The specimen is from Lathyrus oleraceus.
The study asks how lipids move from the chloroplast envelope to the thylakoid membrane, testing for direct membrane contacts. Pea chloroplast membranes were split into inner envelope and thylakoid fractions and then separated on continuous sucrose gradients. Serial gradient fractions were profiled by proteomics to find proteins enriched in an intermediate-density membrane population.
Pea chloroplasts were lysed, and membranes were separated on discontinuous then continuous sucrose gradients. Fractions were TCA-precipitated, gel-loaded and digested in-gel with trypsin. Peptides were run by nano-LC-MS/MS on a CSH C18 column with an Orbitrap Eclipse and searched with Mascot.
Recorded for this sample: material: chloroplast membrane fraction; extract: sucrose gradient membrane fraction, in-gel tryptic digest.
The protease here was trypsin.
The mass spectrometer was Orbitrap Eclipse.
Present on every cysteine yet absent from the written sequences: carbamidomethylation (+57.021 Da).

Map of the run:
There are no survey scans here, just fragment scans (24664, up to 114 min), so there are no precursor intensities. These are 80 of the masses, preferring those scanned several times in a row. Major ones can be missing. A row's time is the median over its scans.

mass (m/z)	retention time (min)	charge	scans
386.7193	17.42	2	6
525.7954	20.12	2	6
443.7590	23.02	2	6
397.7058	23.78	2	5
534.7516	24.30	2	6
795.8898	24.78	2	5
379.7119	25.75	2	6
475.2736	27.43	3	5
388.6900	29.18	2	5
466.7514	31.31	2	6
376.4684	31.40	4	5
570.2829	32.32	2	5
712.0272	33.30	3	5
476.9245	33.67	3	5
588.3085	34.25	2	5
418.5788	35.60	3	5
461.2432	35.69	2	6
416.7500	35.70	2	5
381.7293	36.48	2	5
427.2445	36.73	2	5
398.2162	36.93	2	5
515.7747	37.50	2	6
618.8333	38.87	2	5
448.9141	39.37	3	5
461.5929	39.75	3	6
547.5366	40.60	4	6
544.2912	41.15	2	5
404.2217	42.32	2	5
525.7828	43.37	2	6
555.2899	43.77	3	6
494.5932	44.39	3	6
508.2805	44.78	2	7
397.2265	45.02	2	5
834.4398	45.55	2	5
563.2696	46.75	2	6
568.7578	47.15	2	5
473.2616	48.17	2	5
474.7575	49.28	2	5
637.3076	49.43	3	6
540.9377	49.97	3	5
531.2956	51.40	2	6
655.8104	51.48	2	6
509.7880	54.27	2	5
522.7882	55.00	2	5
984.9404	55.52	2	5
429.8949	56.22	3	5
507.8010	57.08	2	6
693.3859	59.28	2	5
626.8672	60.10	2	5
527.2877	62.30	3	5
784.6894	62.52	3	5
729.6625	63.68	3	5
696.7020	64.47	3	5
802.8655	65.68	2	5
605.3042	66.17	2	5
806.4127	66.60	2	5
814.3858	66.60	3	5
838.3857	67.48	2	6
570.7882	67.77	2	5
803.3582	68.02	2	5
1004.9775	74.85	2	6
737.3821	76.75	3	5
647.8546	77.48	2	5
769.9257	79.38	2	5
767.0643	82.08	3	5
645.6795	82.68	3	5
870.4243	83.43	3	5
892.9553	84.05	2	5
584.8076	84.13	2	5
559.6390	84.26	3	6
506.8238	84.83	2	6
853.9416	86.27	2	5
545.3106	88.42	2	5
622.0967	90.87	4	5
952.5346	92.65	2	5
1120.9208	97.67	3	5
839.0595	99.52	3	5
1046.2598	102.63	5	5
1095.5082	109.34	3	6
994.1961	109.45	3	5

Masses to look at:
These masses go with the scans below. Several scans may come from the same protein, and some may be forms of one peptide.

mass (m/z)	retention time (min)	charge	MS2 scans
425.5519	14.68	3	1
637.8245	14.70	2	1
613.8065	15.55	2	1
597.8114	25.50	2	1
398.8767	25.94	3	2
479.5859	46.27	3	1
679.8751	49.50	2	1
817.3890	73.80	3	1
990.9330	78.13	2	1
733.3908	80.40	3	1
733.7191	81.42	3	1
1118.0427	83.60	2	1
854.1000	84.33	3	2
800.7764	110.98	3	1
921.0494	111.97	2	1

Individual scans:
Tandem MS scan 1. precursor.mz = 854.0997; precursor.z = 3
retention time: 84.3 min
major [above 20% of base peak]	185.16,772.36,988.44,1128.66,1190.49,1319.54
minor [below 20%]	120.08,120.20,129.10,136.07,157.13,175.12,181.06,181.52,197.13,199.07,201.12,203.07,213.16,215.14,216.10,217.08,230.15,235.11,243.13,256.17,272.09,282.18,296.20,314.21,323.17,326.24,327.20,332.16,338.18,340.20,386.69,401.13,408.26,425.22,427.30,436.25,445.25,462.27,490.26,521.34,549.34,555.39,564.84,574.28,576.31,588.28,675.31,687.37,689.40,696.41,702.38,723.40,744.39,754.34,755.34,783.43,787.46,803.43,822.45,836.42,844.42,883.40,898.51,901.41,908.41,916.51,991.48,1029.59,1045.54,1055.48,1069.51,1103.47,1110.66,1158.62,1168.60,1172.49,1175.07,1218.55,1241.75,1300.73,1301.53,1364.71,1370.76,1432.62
Marked peaks: immonium F (120.08), immonium Y (136.07), y1 (175.12), a2 (185.16), LT-H2O internal (197.13), ES-H2O internal (199.07), SL internal (201.12), SD internal (203.07), b2 (213.16), LT internal (215.14), ES internal (217.08), TK internal (230.15), FS internal (235.11), LE internal (243.13), VLT-H2O internal (296.20), VLT internal (314.21), b3 (326.24), TKP internal (327.20), PFS internal (332.16), y2 (338.18), y6++ (386.69), y3 (425.22), b4 (427.30), PFSL internal (445.25), b5 (555.39), b10++ (564.84), PFSLE internal (574.28), y4 (588.28), y5 (675.31), PFSLEI internal (687.37), y6-H2O (754.34), y6-NH3 (755.34), y6 (772.36), y7-H2O (883.40), y7 (901.41), y8 (988.44), y9 (1103.47), b10-H2O (1110.66), b10 (1128.66), y10-H2O (1172.49), y10 (1190.49), b11 (1241.75), y11-H2O (1301.53), y11 (1319.54), y12 (1432.62)
Peptide call: IVLTKPFSLEIESDSEPSYSYR
Probability: 99%

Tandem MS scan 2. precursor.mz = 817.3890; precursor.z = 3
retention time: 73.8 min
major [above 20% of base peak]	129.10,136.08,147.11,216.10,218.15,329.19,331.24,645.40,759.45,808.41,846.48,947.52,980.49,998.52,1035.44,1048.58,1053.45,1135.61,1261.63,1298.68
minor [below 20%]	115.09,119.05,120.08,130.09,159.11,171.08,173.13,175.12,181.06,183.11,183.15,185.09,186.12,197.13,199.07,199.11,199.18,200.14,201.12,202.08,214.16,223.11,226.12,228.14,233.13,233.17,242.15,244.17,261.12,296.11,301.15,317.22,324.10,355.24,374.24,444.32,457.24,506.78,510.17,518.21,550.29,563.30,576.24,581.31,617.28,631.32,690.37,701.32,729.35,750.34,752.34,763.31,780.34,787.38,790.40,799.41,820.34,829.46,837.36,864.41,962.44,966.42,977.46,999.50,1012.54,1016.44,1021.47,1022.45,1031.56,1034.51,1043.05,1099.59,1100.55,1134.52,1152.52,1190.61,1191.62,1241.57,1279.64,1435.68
Marked peaks: y1-H2O (129.10), y1-NH3 (130.09), immonium Y (136.08), y1 (147.11), b2-NH3 (199.07), y2-H2O (200.14), y2-NH3 (201.12), SN internal (202.08), y4-NH3++ (214.16), b2 (216.10), y2 (218.15), NL internal (228.14), QL internal (242.15), CY-CO internal (296.11), CY internal (324.10), b3 (329.19), y3 (331.24), y4 (444.32), b4 (457.24), b5 (617.28), y6 (645.40), y13-H2O++ (690.37), y7 (759.45), b6-NH3 (763.31), b6 (780.34), b7-NH3 (820.34), y8-NH3 (829.46), b7 (837.36), y8 (846.48), y9 (947.52), b8 (966.42), y10-NH3 (1031.56), b9-H2O (1035.44), y10 (1048.58), b9 (1053.45), b10-H2O (1134.52), y11 (1135.61), b10 (1152.52), y12 (1298.68)
Peptide call: SQLQCYGESVYSTTSNSNLLAK
Probability: 99%

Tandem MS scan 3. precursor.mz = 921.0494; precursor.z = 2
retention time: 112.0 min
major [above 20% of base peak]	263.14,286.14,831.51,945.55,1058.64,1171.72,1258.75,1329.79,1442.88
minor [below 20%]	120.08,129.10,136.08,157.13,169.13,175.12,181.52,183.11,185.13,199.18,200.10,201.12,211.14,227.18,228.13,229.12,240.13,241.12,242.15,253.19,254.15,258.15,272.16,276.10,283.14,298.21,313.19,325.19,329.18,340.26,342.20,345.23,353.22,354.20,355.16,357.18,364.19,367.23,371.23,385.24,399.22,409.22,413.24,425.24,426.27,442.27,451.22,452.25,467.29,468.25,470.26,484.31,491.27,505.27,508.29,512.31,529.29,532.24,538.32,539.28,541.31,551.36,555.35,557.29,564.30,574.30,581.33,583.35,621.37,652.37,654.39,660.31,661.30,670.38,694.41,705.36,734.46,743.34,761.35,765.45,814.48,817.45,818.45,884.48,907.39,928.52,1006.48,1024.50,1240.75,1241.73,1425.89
Marked peaks: immonium Y (136.08), LA-CO internal (157.13), y1 (175.12), SI-H2O internal (183.11), LA internal (185.13), LI-CO internal (199.18), SI internal (201.12), PL internal (211.14), LI internal (227.18), IN internal (228.13), DL internal (229.12), LAS-H2O internal (254.15), a3 (258.15), LAS internal (272.16), b3 (286.14), ILA internal (298.21), INP internal (325.19), LIL internal (340.26), DLI internal (342.20), y3 (345.23), a4 (371.23), ILAS internal (385.24), b4 (399.22), a5 (484.31), y4-NH3 (491.27), y4 (508.29), b5 (512.31), a6 (555.35), b6 (583.35), y5 (621.37), b7-H2O (652.37), b7 (670.38), y6 (734.46), b8-H2O (765.45), y7-NH3 (814.48), y7 (831.51), y8-NH3 (928.52), y8 (945.55), y9 (1058.64), y10 (1171.72), y11-H2O (1240.75), y11-NH3 (1241.73), y11 (1258.75), y12 (1329.79), y13 (1442.88)
Peptide call: GDLILASIINPLLYGLR
Probability: 99%

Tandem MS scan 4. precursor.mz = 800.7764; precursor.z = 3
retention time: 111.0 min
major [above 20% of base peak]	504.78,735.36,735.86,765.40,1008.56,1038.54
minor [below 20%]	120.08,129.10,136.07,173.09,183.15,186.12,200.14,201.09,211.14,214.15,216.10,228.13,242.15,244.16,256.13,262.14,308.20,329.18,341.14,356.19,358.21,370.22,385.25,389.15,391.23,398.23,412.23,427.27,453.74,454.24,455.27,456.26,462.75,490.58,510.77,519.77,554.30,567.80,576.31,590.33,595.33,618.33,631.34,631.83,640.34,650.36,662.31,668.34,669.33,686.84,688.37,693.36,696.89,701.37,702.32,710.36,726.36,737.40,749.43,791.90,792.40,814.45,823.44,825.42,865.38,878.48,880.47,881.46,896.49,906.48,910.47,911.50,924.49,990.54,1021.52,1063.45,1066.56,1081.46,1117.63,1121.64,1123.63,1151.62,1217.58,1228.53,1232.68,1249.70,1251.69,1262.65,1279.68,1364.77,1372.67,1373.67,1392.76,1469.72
Marked peaks: immonium F (120.08), y1-H2O (129.10), immonium Y (136.07), LP-CO internal (183.15), a2 (186.12), NL-CO internal (200.14), LP internal (211.14), LQ-CO internal (214.15), TN internal (216.10), NL internal (228.13), LQ internal (242.15), y2 (244.16), LPP internal (308.20), LTN internal (329.18), PGAD internal (341.14), NLQ internal (356.19), PLF internal (358.21), b3 (370.22), y3 (391.23), b8++ (412.23), b9-H2O++ (453.74), b9-NH3++ (454.24), PPLF internal (455.27), y7++ (456.26), b9++ (462.75), y8++ (504.78), b10-H2O++ (510.77), b10++ (519.77), y4 (554.30), b11-NH3++ (567.80), b11++ (576.31), b6 (595.33), PPLFY internal (618.33), b12-H2O++ (631.34), b12-NH3++ (631.83), b12++ (640.34), PLFYF internal (668.34), b13-NH3++ (688.37), b13++ (696.89), y5 (701.37), b7 (710.36), PPLFYF internal (765.40), y6 (814.45), b8 (823.44), a9 (896.49), b9-H2O (906.48), y7 (911.50), b9 (924.49), y8 (1008.56), b10-NH3 (1021.52), b10 (1038.54), y9 (1121.64), a11 (1123.63), b11 (1151.62), y10-NH3 (1232.68), y10 (1249.70), a12 (1251.69), b12-NH3 (1262.65), b12 (1279.68), a13 (1364.77), b13 (1392.76)
Peptide call: NVRPGADLTNLQLPPLFYFPK
Probability: 99%

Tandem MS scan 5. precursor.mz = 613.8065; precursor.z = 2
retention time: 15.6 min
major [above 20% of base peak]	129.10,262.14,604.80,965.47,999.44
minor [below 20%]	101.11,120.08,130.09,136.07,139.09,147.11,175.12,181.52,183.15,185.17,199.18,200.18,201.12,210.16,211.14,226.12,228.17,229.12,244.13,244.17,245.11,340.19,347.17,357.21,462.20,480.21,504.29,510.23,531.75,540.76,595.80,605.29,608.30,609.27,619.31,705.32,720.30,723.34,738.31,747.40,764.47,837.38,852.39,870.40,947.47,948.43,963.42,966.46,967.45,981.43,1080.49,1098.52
Marked peaks: a1 (101.11), immonium F (120.08), y1-H2O (129.10), y1-NH3 (130.09), y1 (147.11), a2 (200.18), VE-CO internal (201.12), b2-H2O (210.16), b2-NH3 (211.14), b2 (228.17), VE internal (229.12), y2-H2O (244.13), y2-NH3 (245.11), y2 (262.14), b3-NH3 (340.19), KW(diox) internal (347.17), b3 (357.21), y3-H2O (462.20), y3 (480.21), b8-H2O++ (531.75), p-H2O++ (604.80), p-NH3++ (605.29), y4 (608.30), FDKW(diox) internal (609.27), b5 (619.31), y5-H2O (705.32), y5 (723.34), b6 (747.40), y6-H2O (852.39), y6 (870.40), b7-H2O (947.47), b7-NH3 (948.43), b7 (965.47), y7-H2O (981.43), y7 (999.44), b8 (1080.49), y8 (1098.52)
Peptide call: KVEFDKW(diox)DK
Probability: 90%

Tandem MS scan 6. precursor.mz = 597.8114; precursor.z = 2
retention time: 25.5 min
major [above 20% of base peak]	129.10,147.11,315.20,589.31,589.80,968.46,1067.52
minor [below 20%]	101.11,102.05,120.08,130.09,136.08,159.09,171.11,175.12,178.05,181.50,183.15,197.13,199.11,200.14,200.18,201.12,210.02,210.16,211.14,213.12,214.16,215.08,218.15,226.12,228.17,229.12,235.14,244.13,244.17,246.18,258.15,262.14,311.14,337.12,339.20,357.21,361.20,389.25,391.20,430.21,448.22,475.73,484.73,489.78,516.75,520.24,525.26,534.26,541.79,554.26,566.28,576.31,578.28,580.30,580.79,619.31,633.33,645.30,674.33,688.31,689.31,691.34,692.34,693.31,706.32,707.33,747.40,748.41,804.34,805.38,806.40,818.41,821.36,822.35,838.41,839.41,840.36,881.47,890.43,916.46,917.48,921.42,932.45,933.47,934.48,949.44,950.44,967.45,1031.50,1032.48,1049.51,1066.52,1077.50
Against scan 5, this peptide measures about 31.99 Da lighter. Recurring here: that scan's b2, b3, b5, b6, y1 and y2. Shifted by that mass: that scan's y3 to 448.22, y4 to 576.31, y5 to 691.34, y6 to 838.41, y7 to 967.45.
Marked peaks: a1 (101.11), immonium E (102.05), immonium F (120.08), y1-H2O (129.10), y1-NH3 (130.09), y1 (147.11), immonium W (159.09), a2 (200.18), b2-H2O (210.16), b2-NH3 (211.14), b2 (228.17), y2-H2O (244.13), y2 (262.14), b3-H2O (339.20), b3 (357.21), FDK internal (391.20), y3-H2O (430.21), y3 (448.22), EFDK internal (520.24), y4 (576.31), b5 (619.31), y5 (691.34), b6 (747.40), y6 (838.41), b7-NH3 (916.46), y7-H2O (949.44), y7 (967.45), y8 (1066.52)
Peptide call: KVEFDKWDK
Probability: 99%

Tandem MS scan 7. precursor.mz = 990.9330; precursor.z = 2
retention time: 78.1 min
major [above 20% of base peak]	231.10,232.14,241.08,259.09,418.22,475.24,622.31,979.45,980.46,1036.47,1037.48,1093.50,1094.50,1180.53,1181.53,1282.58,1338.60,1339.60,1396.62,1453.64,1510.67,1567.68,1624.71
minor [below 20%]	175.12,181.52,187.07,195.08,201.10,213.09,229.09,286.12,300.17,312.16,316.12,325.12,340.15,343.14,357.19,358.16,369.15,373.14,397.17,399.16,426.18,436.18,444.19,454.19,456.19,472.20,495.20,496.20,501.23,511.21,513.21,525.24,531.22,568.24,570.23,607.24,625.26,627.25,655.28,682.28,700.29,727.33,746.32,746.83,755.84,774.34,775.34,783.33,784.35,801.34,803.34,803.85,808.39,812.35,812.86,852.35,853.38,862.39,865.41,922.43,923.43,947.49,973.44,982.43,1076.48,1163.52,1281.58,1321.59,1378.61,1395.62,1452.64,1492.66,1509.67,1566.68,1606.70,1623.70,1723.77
Marked peaks: y1 (175.12), GGGG internal (229.09), a2 (231.10), y2 (232.14), b2-H2O (241.08), b2 (259.09), b3-H2O (340.15), b3 (358.16), b4-H2O (397.17), y3 (418.22), b5-H2O (454.19), b5 (472.20), y4 (475.24), b6-H2O (511.21), b7-H2O (568.24), y5 (622.31), b8-H2O (625.26), b9-H2O (682.28), b9 (700.29), y17-H2O++ (746.32), y17-H2O++ M+1 (746.83), b10-H2O (783.33), b10 (801.34), y19-H2O++ (803.34), y6 (808.39), y19++ (812.35), y20-NH3++ (853.38), y7 (865.41), y8 (922.43), y8 M+1 (923.43), y9 (979.45), y10 (1036.47), y10 M+1 (1037.48), y11-NH3 (1076.48), y11 (1093.50), y12 (1180.53), y13 (1281.58), y14 (1338.60), y15 (1395.62), y16 (1452.64), y17 (1509.67), y18 (1566.68), y19 (1623.70)
Peptide call: EEVGGGGGGTSGGGGGWFGWGR
Probability: 99%

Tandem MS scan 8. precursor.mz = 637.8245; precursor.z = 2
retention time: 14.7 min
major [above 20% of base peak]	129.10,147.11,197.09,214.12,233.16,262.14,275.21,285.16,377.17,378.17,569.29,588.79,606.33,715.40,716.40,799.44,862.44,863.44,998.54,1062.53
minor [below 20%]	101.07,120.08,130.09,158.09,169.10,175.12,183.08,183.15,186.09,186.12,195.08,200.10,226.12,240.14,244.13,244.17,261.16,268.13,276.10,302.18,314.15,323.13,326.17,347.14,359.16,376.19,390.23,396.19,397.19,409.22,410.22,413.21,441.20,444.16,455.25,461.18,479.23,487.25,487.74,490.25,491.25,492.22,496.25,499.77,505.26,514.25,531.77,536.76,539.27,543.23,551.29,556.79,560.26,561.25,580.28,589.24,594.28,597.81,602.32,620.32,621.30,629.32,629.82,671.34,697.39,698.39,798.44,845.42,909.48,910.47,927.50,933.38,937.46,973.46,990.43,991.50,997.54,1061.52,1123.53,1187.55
Marked peaks: immonium Q (101.07), y1-H2O (129.10), y1-NH3 (130.09), y1 (147.11), a2 (186.12), b2-NH3 (197.09), b2 (214.12), b3-NH3 (268.13), y2 (275.21), b3 (285.16), NAQ internal (314.15), PLD internal (326.17), AQM(ox) internal (347.14), DDK internal (359.16), y3 (390.23), b4 (413.21), PLDD internal (441.20), NAQM(ox) internal (461.18), b5-CH4SO (496.25), y4 (505.26), b5 (560.26), PLDDK internal (569.29), y6-H2O (697.39), y6 (715.40), y7-CH4SO (798.44), y7 (862.44), y8-NH3 (973.46), y9-CH4SO (997.54), y9 (1061.52)
Peptide call: VNAQM(ox)PLDDKK
Probability: 99%

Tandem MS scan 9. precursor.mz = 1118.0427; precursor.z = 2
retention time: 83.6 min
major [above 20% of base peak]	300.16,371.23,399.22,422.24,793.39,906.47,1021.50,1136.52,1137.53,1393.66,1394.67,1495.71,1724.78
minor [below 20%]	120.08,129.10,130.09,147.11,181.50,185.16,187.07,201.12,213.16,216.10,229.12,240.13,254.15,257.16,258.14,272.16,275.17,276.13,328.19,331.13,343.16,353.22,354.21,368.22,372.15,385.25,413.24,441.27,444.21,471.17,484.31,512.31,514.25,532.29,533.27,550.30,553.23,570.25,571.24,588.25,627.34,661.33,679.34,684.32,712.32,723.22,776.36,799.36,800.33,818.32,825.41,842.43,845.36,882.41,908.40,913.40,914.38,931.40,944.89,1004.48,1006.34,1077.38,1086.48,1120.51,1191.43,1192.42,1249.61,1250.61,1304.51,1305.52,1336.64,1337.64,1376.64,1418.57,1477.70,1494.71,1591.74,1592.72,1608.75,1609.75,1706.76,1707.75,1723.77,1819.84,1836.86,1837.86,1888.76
Marked peaks: immonium F (120.08), y1-H2O (129.10), y1-NH3 (130.09), y1 (147.11), IV-CO internal (185.16), b2 (187.07), SL internal (201.12), IV internal (213.16), NT internal (216.10), DI internal (229.12), y2-H2O (257.16), y2-NH3 (258.14), a3 (272.16), y2 (275.17), QF internal (276.13), b3 (300.16), DIV internal (328.19), DNT internal (331.13), IDN internal (343.16), a4 (371.23), NEQ internal (372.15), b4 (399.22), y3 (422.24), DIVI internal (441.27), IDNT internal (444.21), a5 (484.31), b5 (512.31), y4-H2O (532.29), y4-NH3 (533.27), y4 (550.30), b6 (627.34), y5-H2O (661.33), y5 (679.34), y6-NH3 (776.36), y6 (793.39), b8-NH3 (825.41), b8 (842.43), y7 (906.47), y8-NH3 (1004.48), y8 (1021.50), y9 (1136.52), y9 M+1 (1137.53), y10 (1249.61), y10 M+1 (1250.61), y11 (1336.64), y11 M+1 (1337.64), y12-NH3 (1376.64), y12 (1393.66), y12 M+1 (1394.67), y13 (1494.71), y13 M+1 (1495.71), y14-NH3 (1591.74), y14 (1608.75), y15-NH3 (1706.76), y15-NH3 M+1 (1707.75), y15 (1723.77), y16-NH3 (1819.84), y16 (1836.86)
Peptide call: ADIVIDNTGSLDDLNEQFQK
Probability: 99%

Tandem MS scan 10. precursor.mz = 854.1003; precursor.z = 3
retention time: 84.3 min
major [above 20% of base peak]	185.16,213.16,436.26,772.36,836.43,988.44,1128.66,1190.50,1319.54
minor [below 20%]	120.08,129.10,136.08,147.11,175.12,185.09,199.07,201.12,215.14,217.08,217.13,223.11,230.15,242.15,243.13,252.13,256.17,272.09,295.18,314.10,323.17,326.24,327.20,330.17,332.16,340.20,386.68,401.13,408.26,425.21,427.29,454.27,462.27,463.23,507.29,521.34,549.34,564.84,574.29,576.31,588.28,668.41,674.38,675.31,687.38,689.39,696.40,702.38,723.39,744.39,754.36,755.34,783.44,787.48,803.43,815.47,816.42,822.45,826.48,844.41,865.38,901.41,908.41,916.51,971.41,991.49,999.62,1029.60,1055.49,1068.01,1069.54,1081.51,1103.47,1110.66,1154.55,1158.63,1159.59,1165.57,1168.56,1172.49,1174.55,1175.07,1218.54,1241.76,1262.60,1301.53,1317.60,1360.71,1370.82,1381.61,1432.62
Same precursor as scan 1 and at about the same time. Recurring here: scan 1's y6, y6++, y7, y8, y9, y10, y11 and y12.
Marked peaks: immonium F (120.08), immonium Y (136.08), y1 (175.12), PS internal (185.09), a2 (185.16), ES-H2O internal (199.07), SL internal (201.12), b2 (213.16), LT internal (215.14), ES internal (217.08), TK internal (230.15), LE internal (243.13), b3 (326.24), TKP internal (327.20), PFS internal (332.16), y6++ (386.68), y3 (425.21), b4 (427.29), b10++ (564.84), PFSLE internal (574.29), y4 (588.28), y5 (675.31), y6-H2O (754.36), y6-NH3 (755.34), y6 (772.36), y7 (901.41), y8-NH3 (971.41), y8 (988.44), b9 (999.62), y9 (1103.47), b10-H2O (1110.66), b10 (1128.66), y20-H2O++ (1165.57), y10-H2O (1172.49), y10 (1190.50), b11 (1241.76), y11-H2O (1301.53), y11 (1319.54), y12 (1432.62)
Peptide call: IVLTKPFSLEIESDSEPSYSYR
Probability: 99%

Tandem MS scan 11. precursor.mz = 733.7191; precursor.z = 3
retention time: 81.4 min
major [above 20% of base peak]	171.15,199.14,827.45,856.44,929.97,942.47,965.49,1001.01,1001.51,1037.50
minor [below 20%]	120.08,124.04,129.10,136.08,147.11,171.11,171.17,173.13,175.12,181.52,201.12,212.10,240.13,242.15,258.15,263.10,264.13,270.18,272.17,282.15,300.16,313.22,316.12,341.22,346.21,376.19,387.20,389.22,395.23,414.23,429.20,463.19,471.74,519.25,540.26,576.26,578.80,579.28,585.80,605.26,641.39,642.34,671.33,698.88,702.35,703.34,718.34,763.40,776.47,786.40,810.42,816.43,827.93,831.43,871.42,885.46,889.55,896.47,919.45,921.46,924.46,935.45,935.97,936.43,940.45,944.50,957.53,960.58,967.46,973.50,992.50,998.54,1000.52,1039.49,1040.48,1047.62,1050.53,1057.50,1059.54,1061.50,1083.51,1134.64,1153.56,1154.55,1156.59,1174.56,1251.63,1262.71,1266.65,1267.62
Marked peaks: immonium F (120.08), VA internal (171.11), a2 (171.15), y1 (175.12), b2 (199.14), VAA internal (242.15), b3 (270.18), y2 (272.17), a4 (313.22), GEE internal (316.12), b4 (341.22), VAAF internal (389.22), y7++ (414.23), GEEI internal (429.20), y8++ (471.74), y10++ (585.80), y5 (641.39), y11++ (642.34), y12++ (698.88), y13++ (763.40), y7-NH3 (810.42), y7 (827.45), y14++ (827.93), y15++ (856.44), y16-NH3++ (921.46), y8-H2O (924.46), y16++ (929.97), y8 (942.47), y17++ (965.49), y18-NH3++ (992.50), y18++ (1001.01), y18++ M+1 (1001.51), y9-H2O (1039.49), y9-NH3 (1040.48), y19++ (1050.53), y9 (1057.50), y10-NH3 (1153.56), y11-NH3 (1266.65)
Peptide call: VVAAFGEEILLDN(deam)GEVNRPR
Probability: 99%

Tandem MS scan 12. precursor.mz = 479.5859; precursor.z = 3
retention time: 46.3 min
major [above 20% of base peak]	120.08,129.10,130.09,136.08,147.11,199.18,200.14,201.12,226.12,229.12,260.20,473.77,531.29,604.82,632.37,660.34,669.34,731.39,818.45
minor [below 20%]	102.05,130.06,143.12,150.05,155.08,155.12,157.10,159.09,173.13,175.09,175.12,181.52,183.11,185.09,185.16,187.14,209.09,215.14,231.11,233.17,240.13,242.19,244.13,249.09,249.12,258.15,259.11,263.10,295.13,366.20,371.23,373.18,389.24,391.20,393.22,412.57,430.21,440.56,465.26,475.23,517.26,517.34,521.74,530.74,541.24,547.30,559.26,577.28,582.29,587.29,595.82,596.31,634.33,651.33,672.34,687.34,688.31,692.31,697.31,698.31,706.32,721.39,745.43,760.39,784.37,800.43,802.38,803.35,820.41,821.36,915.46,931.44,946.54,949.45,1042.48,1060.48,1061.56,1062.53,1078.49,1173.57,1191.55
Marked peaks: immonium E (102.05), immonium F (120.08), y1-H2O (129.10), y1-NH3 (130.09), y1 (147.11), immonium W (159.09), a2 (201.12), b2 (229.12), KE-H2O internal (240.13), y2-H2O (242.19), DK internal (244.13), KE internal (258.15), y2 (260.20), FD internal (263.10), y3-H2O (371.23), y3 (389.24), FDK internal (391.20), DKW internal (430.21), y7-NH3++ (465.26), y7++ (473.77), y4 (517.34), y8++ (531.29), WDKE internal (559.26), FDKW internal (577.28), y9-H2O++ (595.82), y9-NH3++ (596.31), y9++ (604.82), y5 (632.37), y10-H2O++ (660.34), y10++ (669.34), y6-H2O (800.43), y6 (818.45), y7 (946.54), y8 (1061.56)
Peptide call: VEFDKWDKEIK
Probability: 99%

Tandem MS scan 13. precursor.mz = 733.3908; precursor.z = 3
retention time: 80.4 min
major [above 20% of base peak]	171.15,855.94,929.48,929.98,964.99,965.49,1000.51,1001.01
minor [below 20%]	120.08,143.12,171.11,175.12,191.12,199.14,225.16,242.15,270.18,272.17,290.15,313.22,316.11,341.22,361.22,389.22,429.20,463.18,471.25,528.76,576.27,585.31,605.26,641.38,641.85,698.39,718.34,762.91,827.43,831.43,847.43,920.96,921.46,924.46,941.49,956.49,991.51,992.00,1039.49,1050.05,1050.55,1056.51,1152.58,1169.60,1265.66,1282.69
Relative to scan 11, this peptide measures about 0.98 Da lighter. Recurring here: that scan's b2, b3, b4, y1, y2 and y5. Shifted by that mass, divided by the ion's charge: scan 11's y8 to 941.49, y8++ to 471.25, y9 to 1056.51, y10++ to 585.31, y11++ to 641.85.
Marked peaks: immonium F (120.08), VA-CO internal (143.12), VA internal (171.11), a2 (171.15), y1 (175.12), b2 (199.14), VAA internal (242.15), b3 (270.18), y2 (272.17), AAF internal (290.15), a4 (313.22), GEE internal (316.11), b4 (341.22), VAAF internal (389.22), GEEI internal (429.20), FGEE internal (463.18), y8++ (471.25), y9++ (528.76), y10++ (585.31), y5 (641.38), y11++ (641.85), y12++ (698.39), y13++ (762.91), y15-NH3++ (847.43), y15++ (855.94), y16-NH3++ (920.96), y16-NH3++ M+1 (921.46), y8-NH3 (924.46), y16++ (929.48), y16++ M+1 (929.98), y8 (941.49), y17-NH3++ (956.49), y17++ (964.99), y17++ M+1 (965.49), y18-H2O++ (991.51), y18-NH3++ (992.00), y18++ (1000.51), y18++ M+1 (1001.01), y9-NH3 (1039.49), y19++ (1050.05), y19++ M+1 (1050.55), y9 (1056.51), y10-NH3 (1152.58), y10 (1169.60), y11-NH3 (1265.66), y11 (1282.69)
Peptide call: VVAAFGEEILLDNGEVNRPR
Probability: 99%

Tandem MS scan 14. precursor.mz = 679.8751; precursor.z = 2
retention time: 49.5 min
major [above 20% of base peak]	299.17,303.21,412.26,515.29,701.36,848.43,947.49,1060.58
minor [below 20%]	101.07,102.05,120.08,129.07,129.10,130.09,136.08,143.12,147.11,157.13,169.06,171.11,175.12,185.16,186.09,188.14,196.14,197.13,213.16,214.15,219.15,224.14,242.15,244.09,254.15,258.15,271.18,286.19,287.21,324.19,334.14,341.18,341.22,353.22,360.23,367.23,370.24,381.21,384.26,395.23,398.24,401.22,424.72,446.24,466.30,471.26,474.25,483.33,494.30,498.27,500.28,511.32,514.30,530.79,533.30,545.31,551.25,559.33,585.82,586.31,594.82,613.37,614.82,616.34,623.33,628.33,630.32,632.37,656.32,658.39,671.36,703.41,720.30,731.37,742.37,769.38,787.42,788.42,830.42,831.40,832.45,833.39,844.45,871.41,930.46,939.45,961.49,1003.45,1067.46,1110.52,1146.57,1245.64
Marked peaks: immonium Q (101.07), immonium F (120.08), a2 (143.12), b2 (171.11), y1 (175.12), IV-CO internal (185.16), GQ internal (186.09), IV internal (213.16), QI-CO internal (214.15), QI internal (242.15), a3 (271.18), y2-NH3 (286.19), b3 (299.17), y2 (303.21), FAD internal (334.14), PDK internal (341.18), QIV internal (341.22), IVF internal (360.23), a4 (384.26), b4-NH3 (395.23), GQIV internal (398.24), y3-NH3 (401.22), b4 (412.26), y7++ (424.72), y8++ (474.25), a5 (483.33), b5-NH3 (494.30), y4-NH3 (498.27), b5 (511.32), y4 (515.29), y9++ (530.79), y10-H2O++ (585.82), y10-NH3++ (586.31), y10++ (594.82), y11-NH3++ (614.82), y11++ (623.33), y5 (630.32), b6 (658.39), p-NH3++ (671.36), y6 (701.36), y7-H2O (830.42), y7-NH3 (831.40), b8 (844.45), y7 (848.43), y8-NH3 (930.46), y8 (947.49), y9 (1060.58)
Peptide call: LGQIVFADPDKR
Probability: 99%

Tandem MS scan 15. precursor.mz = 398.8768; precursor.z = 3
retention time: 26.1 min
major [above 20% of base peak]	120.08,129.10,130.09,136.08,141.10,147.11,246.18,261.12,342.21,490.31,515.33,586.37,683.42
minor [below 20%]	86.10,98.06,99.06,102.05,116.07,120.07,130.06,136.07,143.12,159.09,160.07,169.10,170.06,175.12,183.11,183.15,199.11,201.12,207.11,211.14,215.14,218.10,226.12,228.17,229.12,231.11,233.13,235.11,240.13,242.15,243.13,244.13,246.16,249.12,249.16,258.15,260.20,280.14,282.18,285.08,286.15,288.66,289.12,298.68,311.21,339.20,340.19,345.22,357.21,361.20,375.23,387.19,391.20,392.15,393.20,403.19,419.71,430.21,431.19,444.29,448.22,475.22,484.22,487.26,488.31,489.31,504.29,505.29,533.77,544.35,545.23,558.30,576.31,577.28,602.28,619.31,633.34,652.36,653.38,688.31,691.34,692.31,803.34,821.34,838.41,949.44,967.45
The same neutral mass as scan 6, at another charge. Shared peaks include scan 6's b3, b5, y1, y3, y4, y5, y6 and y7.
Marked peaks: immonium E (102.05), immonium F (120.08), y1-H2O (129.10), y1-NH3 (130.09), y1 (147.11), immonium W (159.09), b2-NH3 (211.14), b2 (228.17), y2-H2O (244.13), y6+++ (280.14), y4++ (288.66), b3-H2O (339.20), b3-NH3 (340.19), b3 (357.21), FDK internal (391.20), EFD internal (392.15), p-NH3+++ (393.20), y6++ (419.71), y3-H2O (430.21), y3-NH3 (431.19), y3 (448.22), y7-H2O++ (475.22), y7++ (484.22), b4-NH3 (487.26), y8++ (533.77), DKWD internal (545.23), y4-H2O (558.30), y4 (576.31), FDKW internal (577.28), b5-NH3 (602.28), b5 (619.31), y5 (691.34), y6 (838.41), y7-H2O (949.44), y7 (967.45)
Peptide call: KVEFDKWDK
Probability: 99%
Probably co-isolated: IPAAVVAR, charge 2, m/z 398.76; its peaks: y1 (175.12), y2 (246.16), b3 (282.18), y3 (345.22), y4 (444.29), y5 (515.33), y6 (586.37), y7 (683.42)

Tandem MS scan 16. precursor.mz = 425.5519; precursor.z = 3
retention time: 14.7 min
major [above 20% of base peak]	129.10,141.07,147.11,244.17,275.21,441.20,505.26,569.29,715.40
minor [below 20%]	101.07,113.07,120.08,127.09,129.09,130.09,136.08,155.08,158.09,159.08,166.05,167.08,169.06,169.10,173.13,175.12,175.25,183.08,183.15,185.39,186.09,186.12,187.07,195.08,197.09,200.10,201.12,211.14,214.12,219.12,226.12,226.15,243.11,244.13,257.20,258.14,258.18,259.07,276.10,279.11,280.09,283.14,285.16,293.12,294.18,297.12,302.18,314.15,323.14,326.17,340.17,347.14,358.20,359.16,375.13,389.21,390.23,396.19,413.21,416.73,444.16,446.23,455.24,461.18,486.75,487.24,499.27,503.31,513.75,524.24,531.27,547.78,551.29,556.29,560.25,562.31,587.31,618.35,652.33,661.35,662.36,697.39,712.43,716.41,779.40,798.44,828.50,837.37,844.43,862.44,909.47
The same neutral mass as scan 8, at another charge and at about the same time. The peaks in common include that scan's b4, b5, y1, y2, y3, y4, y6 and y7.
Marked peaks: immonium Q (101.07), y1-H2O (129.10), y1-NH3 (130.09), y1 (147.11), a2 (186.12), b2-NH3 (197.09), b2 (214.12), y4-H2O++ (244.13), y2-H2O (257.20), y2-NH3 (258.18), y2 (275.21), b3 (285.16), NAQ internal (314.15), PLD internal (326.17), AQM(ox) internal (347.14), y6++ (358.20), DDK internal (359.16), y3 (390.23), b4-NH3 (396.19), b4 (413.21), PLDD internal (441.20), NAQM(ox) internal (461.18), y8-H2O++ (486.75), y9-CH4SO++ (499.27), y4 (505.26), y9++ (531.27), b5 (560.25), PLDDK internal (569.29), y5 (618.35), y6-H2O (697.39), y6 (715.40), y7-CH4SO (798.44), y7-H2O (844.43), y7 (862.44)
Peptide call: VNAQM(ox)PLDDKK
Probability: 99%

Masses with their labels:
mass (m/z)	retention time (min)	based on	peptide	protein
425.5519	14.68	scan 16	VNAQM(ox)PLDDKK	Dephospho-CoA kinase (A0A9D4XTV7)
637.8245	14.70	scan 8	VNAQM(ox)PLDDKK	Dephospho-CoA kinase (A0A9D4XTV7)
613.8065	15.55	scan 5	KVEFDKW(diox)DK	Uncharacterized protein (A0A9D4X670)
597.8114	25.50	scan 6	KVEFDKWDK	Uncharacterized protein (A0A9D4X670)
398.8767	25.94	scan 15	KVEFDKWDK	Uncharacterized protein (A0A9D4X670)
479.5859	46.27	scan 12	VEFDKWDKEIK	Uncharacterized protein (A0A9D4X670)
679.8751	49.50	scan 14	LGQIVFADPDKR	Dephospho-CoA kinase (A0A9D4XTV7)
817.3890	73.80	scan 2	SQLQCYGESVYSTTSNSNLLAK	Uncharacterized protein (A0A9D5AN37)
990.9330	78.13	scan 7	EEVGGGGGGTSGGGGGWFGWGR	Uncharacterized protein (A0A9D4X670)
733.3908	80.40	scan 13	VVAAFGEEILLDNGEVNRPR	Dephospho-CoA kinase (A0A9D4XTV7)
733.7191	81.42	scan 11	VVAAFGEEILLDN(deam)GEVNRPR	Dephospho-CoA kinase (A0A9D4XTV7)
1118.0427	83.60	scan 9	ADIVIDNTGSLDDLNEQFQK	Dephospho-CoA kinase (A0A9D4XTV7)
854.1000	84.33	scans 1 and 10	IVLTKPFSLEIESDSEPSYSYR	Uncharacterized protein (A0A9D5AN37)
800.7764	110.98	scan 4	NVRPGADLTNLQLPPLFYFPK	Uncharacterized protein (A0A9D5AN37)
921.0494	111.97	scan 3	GDLILASIINPLLYGLR	Uncharacterized protein (A0A9D4X670)

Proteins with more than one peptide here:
- Scans 1, 2, 4 and 10: 3 peptides of Uncharacterized protein (KIW84_040508, A0A9D5AN37). These scans cover residues 77-98 and 112-154 of its 457 residues.
- Scans 3, 5, 6, 7, 12 and 15: 4 peptides of Uncharacterized protein (KIW84_040119, A0A9D4X670). These scans cover residues 76-87, 90-111 and 145-161 of its 211 residues.
- Scans 8, 9, 11, 13, 14 and 16: 4 peptides of Dephospho-CoA kinase (KIW84_031001, A0A9D4XTV7). These scans cover residues 49-80, 158-168 and 171-190 of its 234 residues.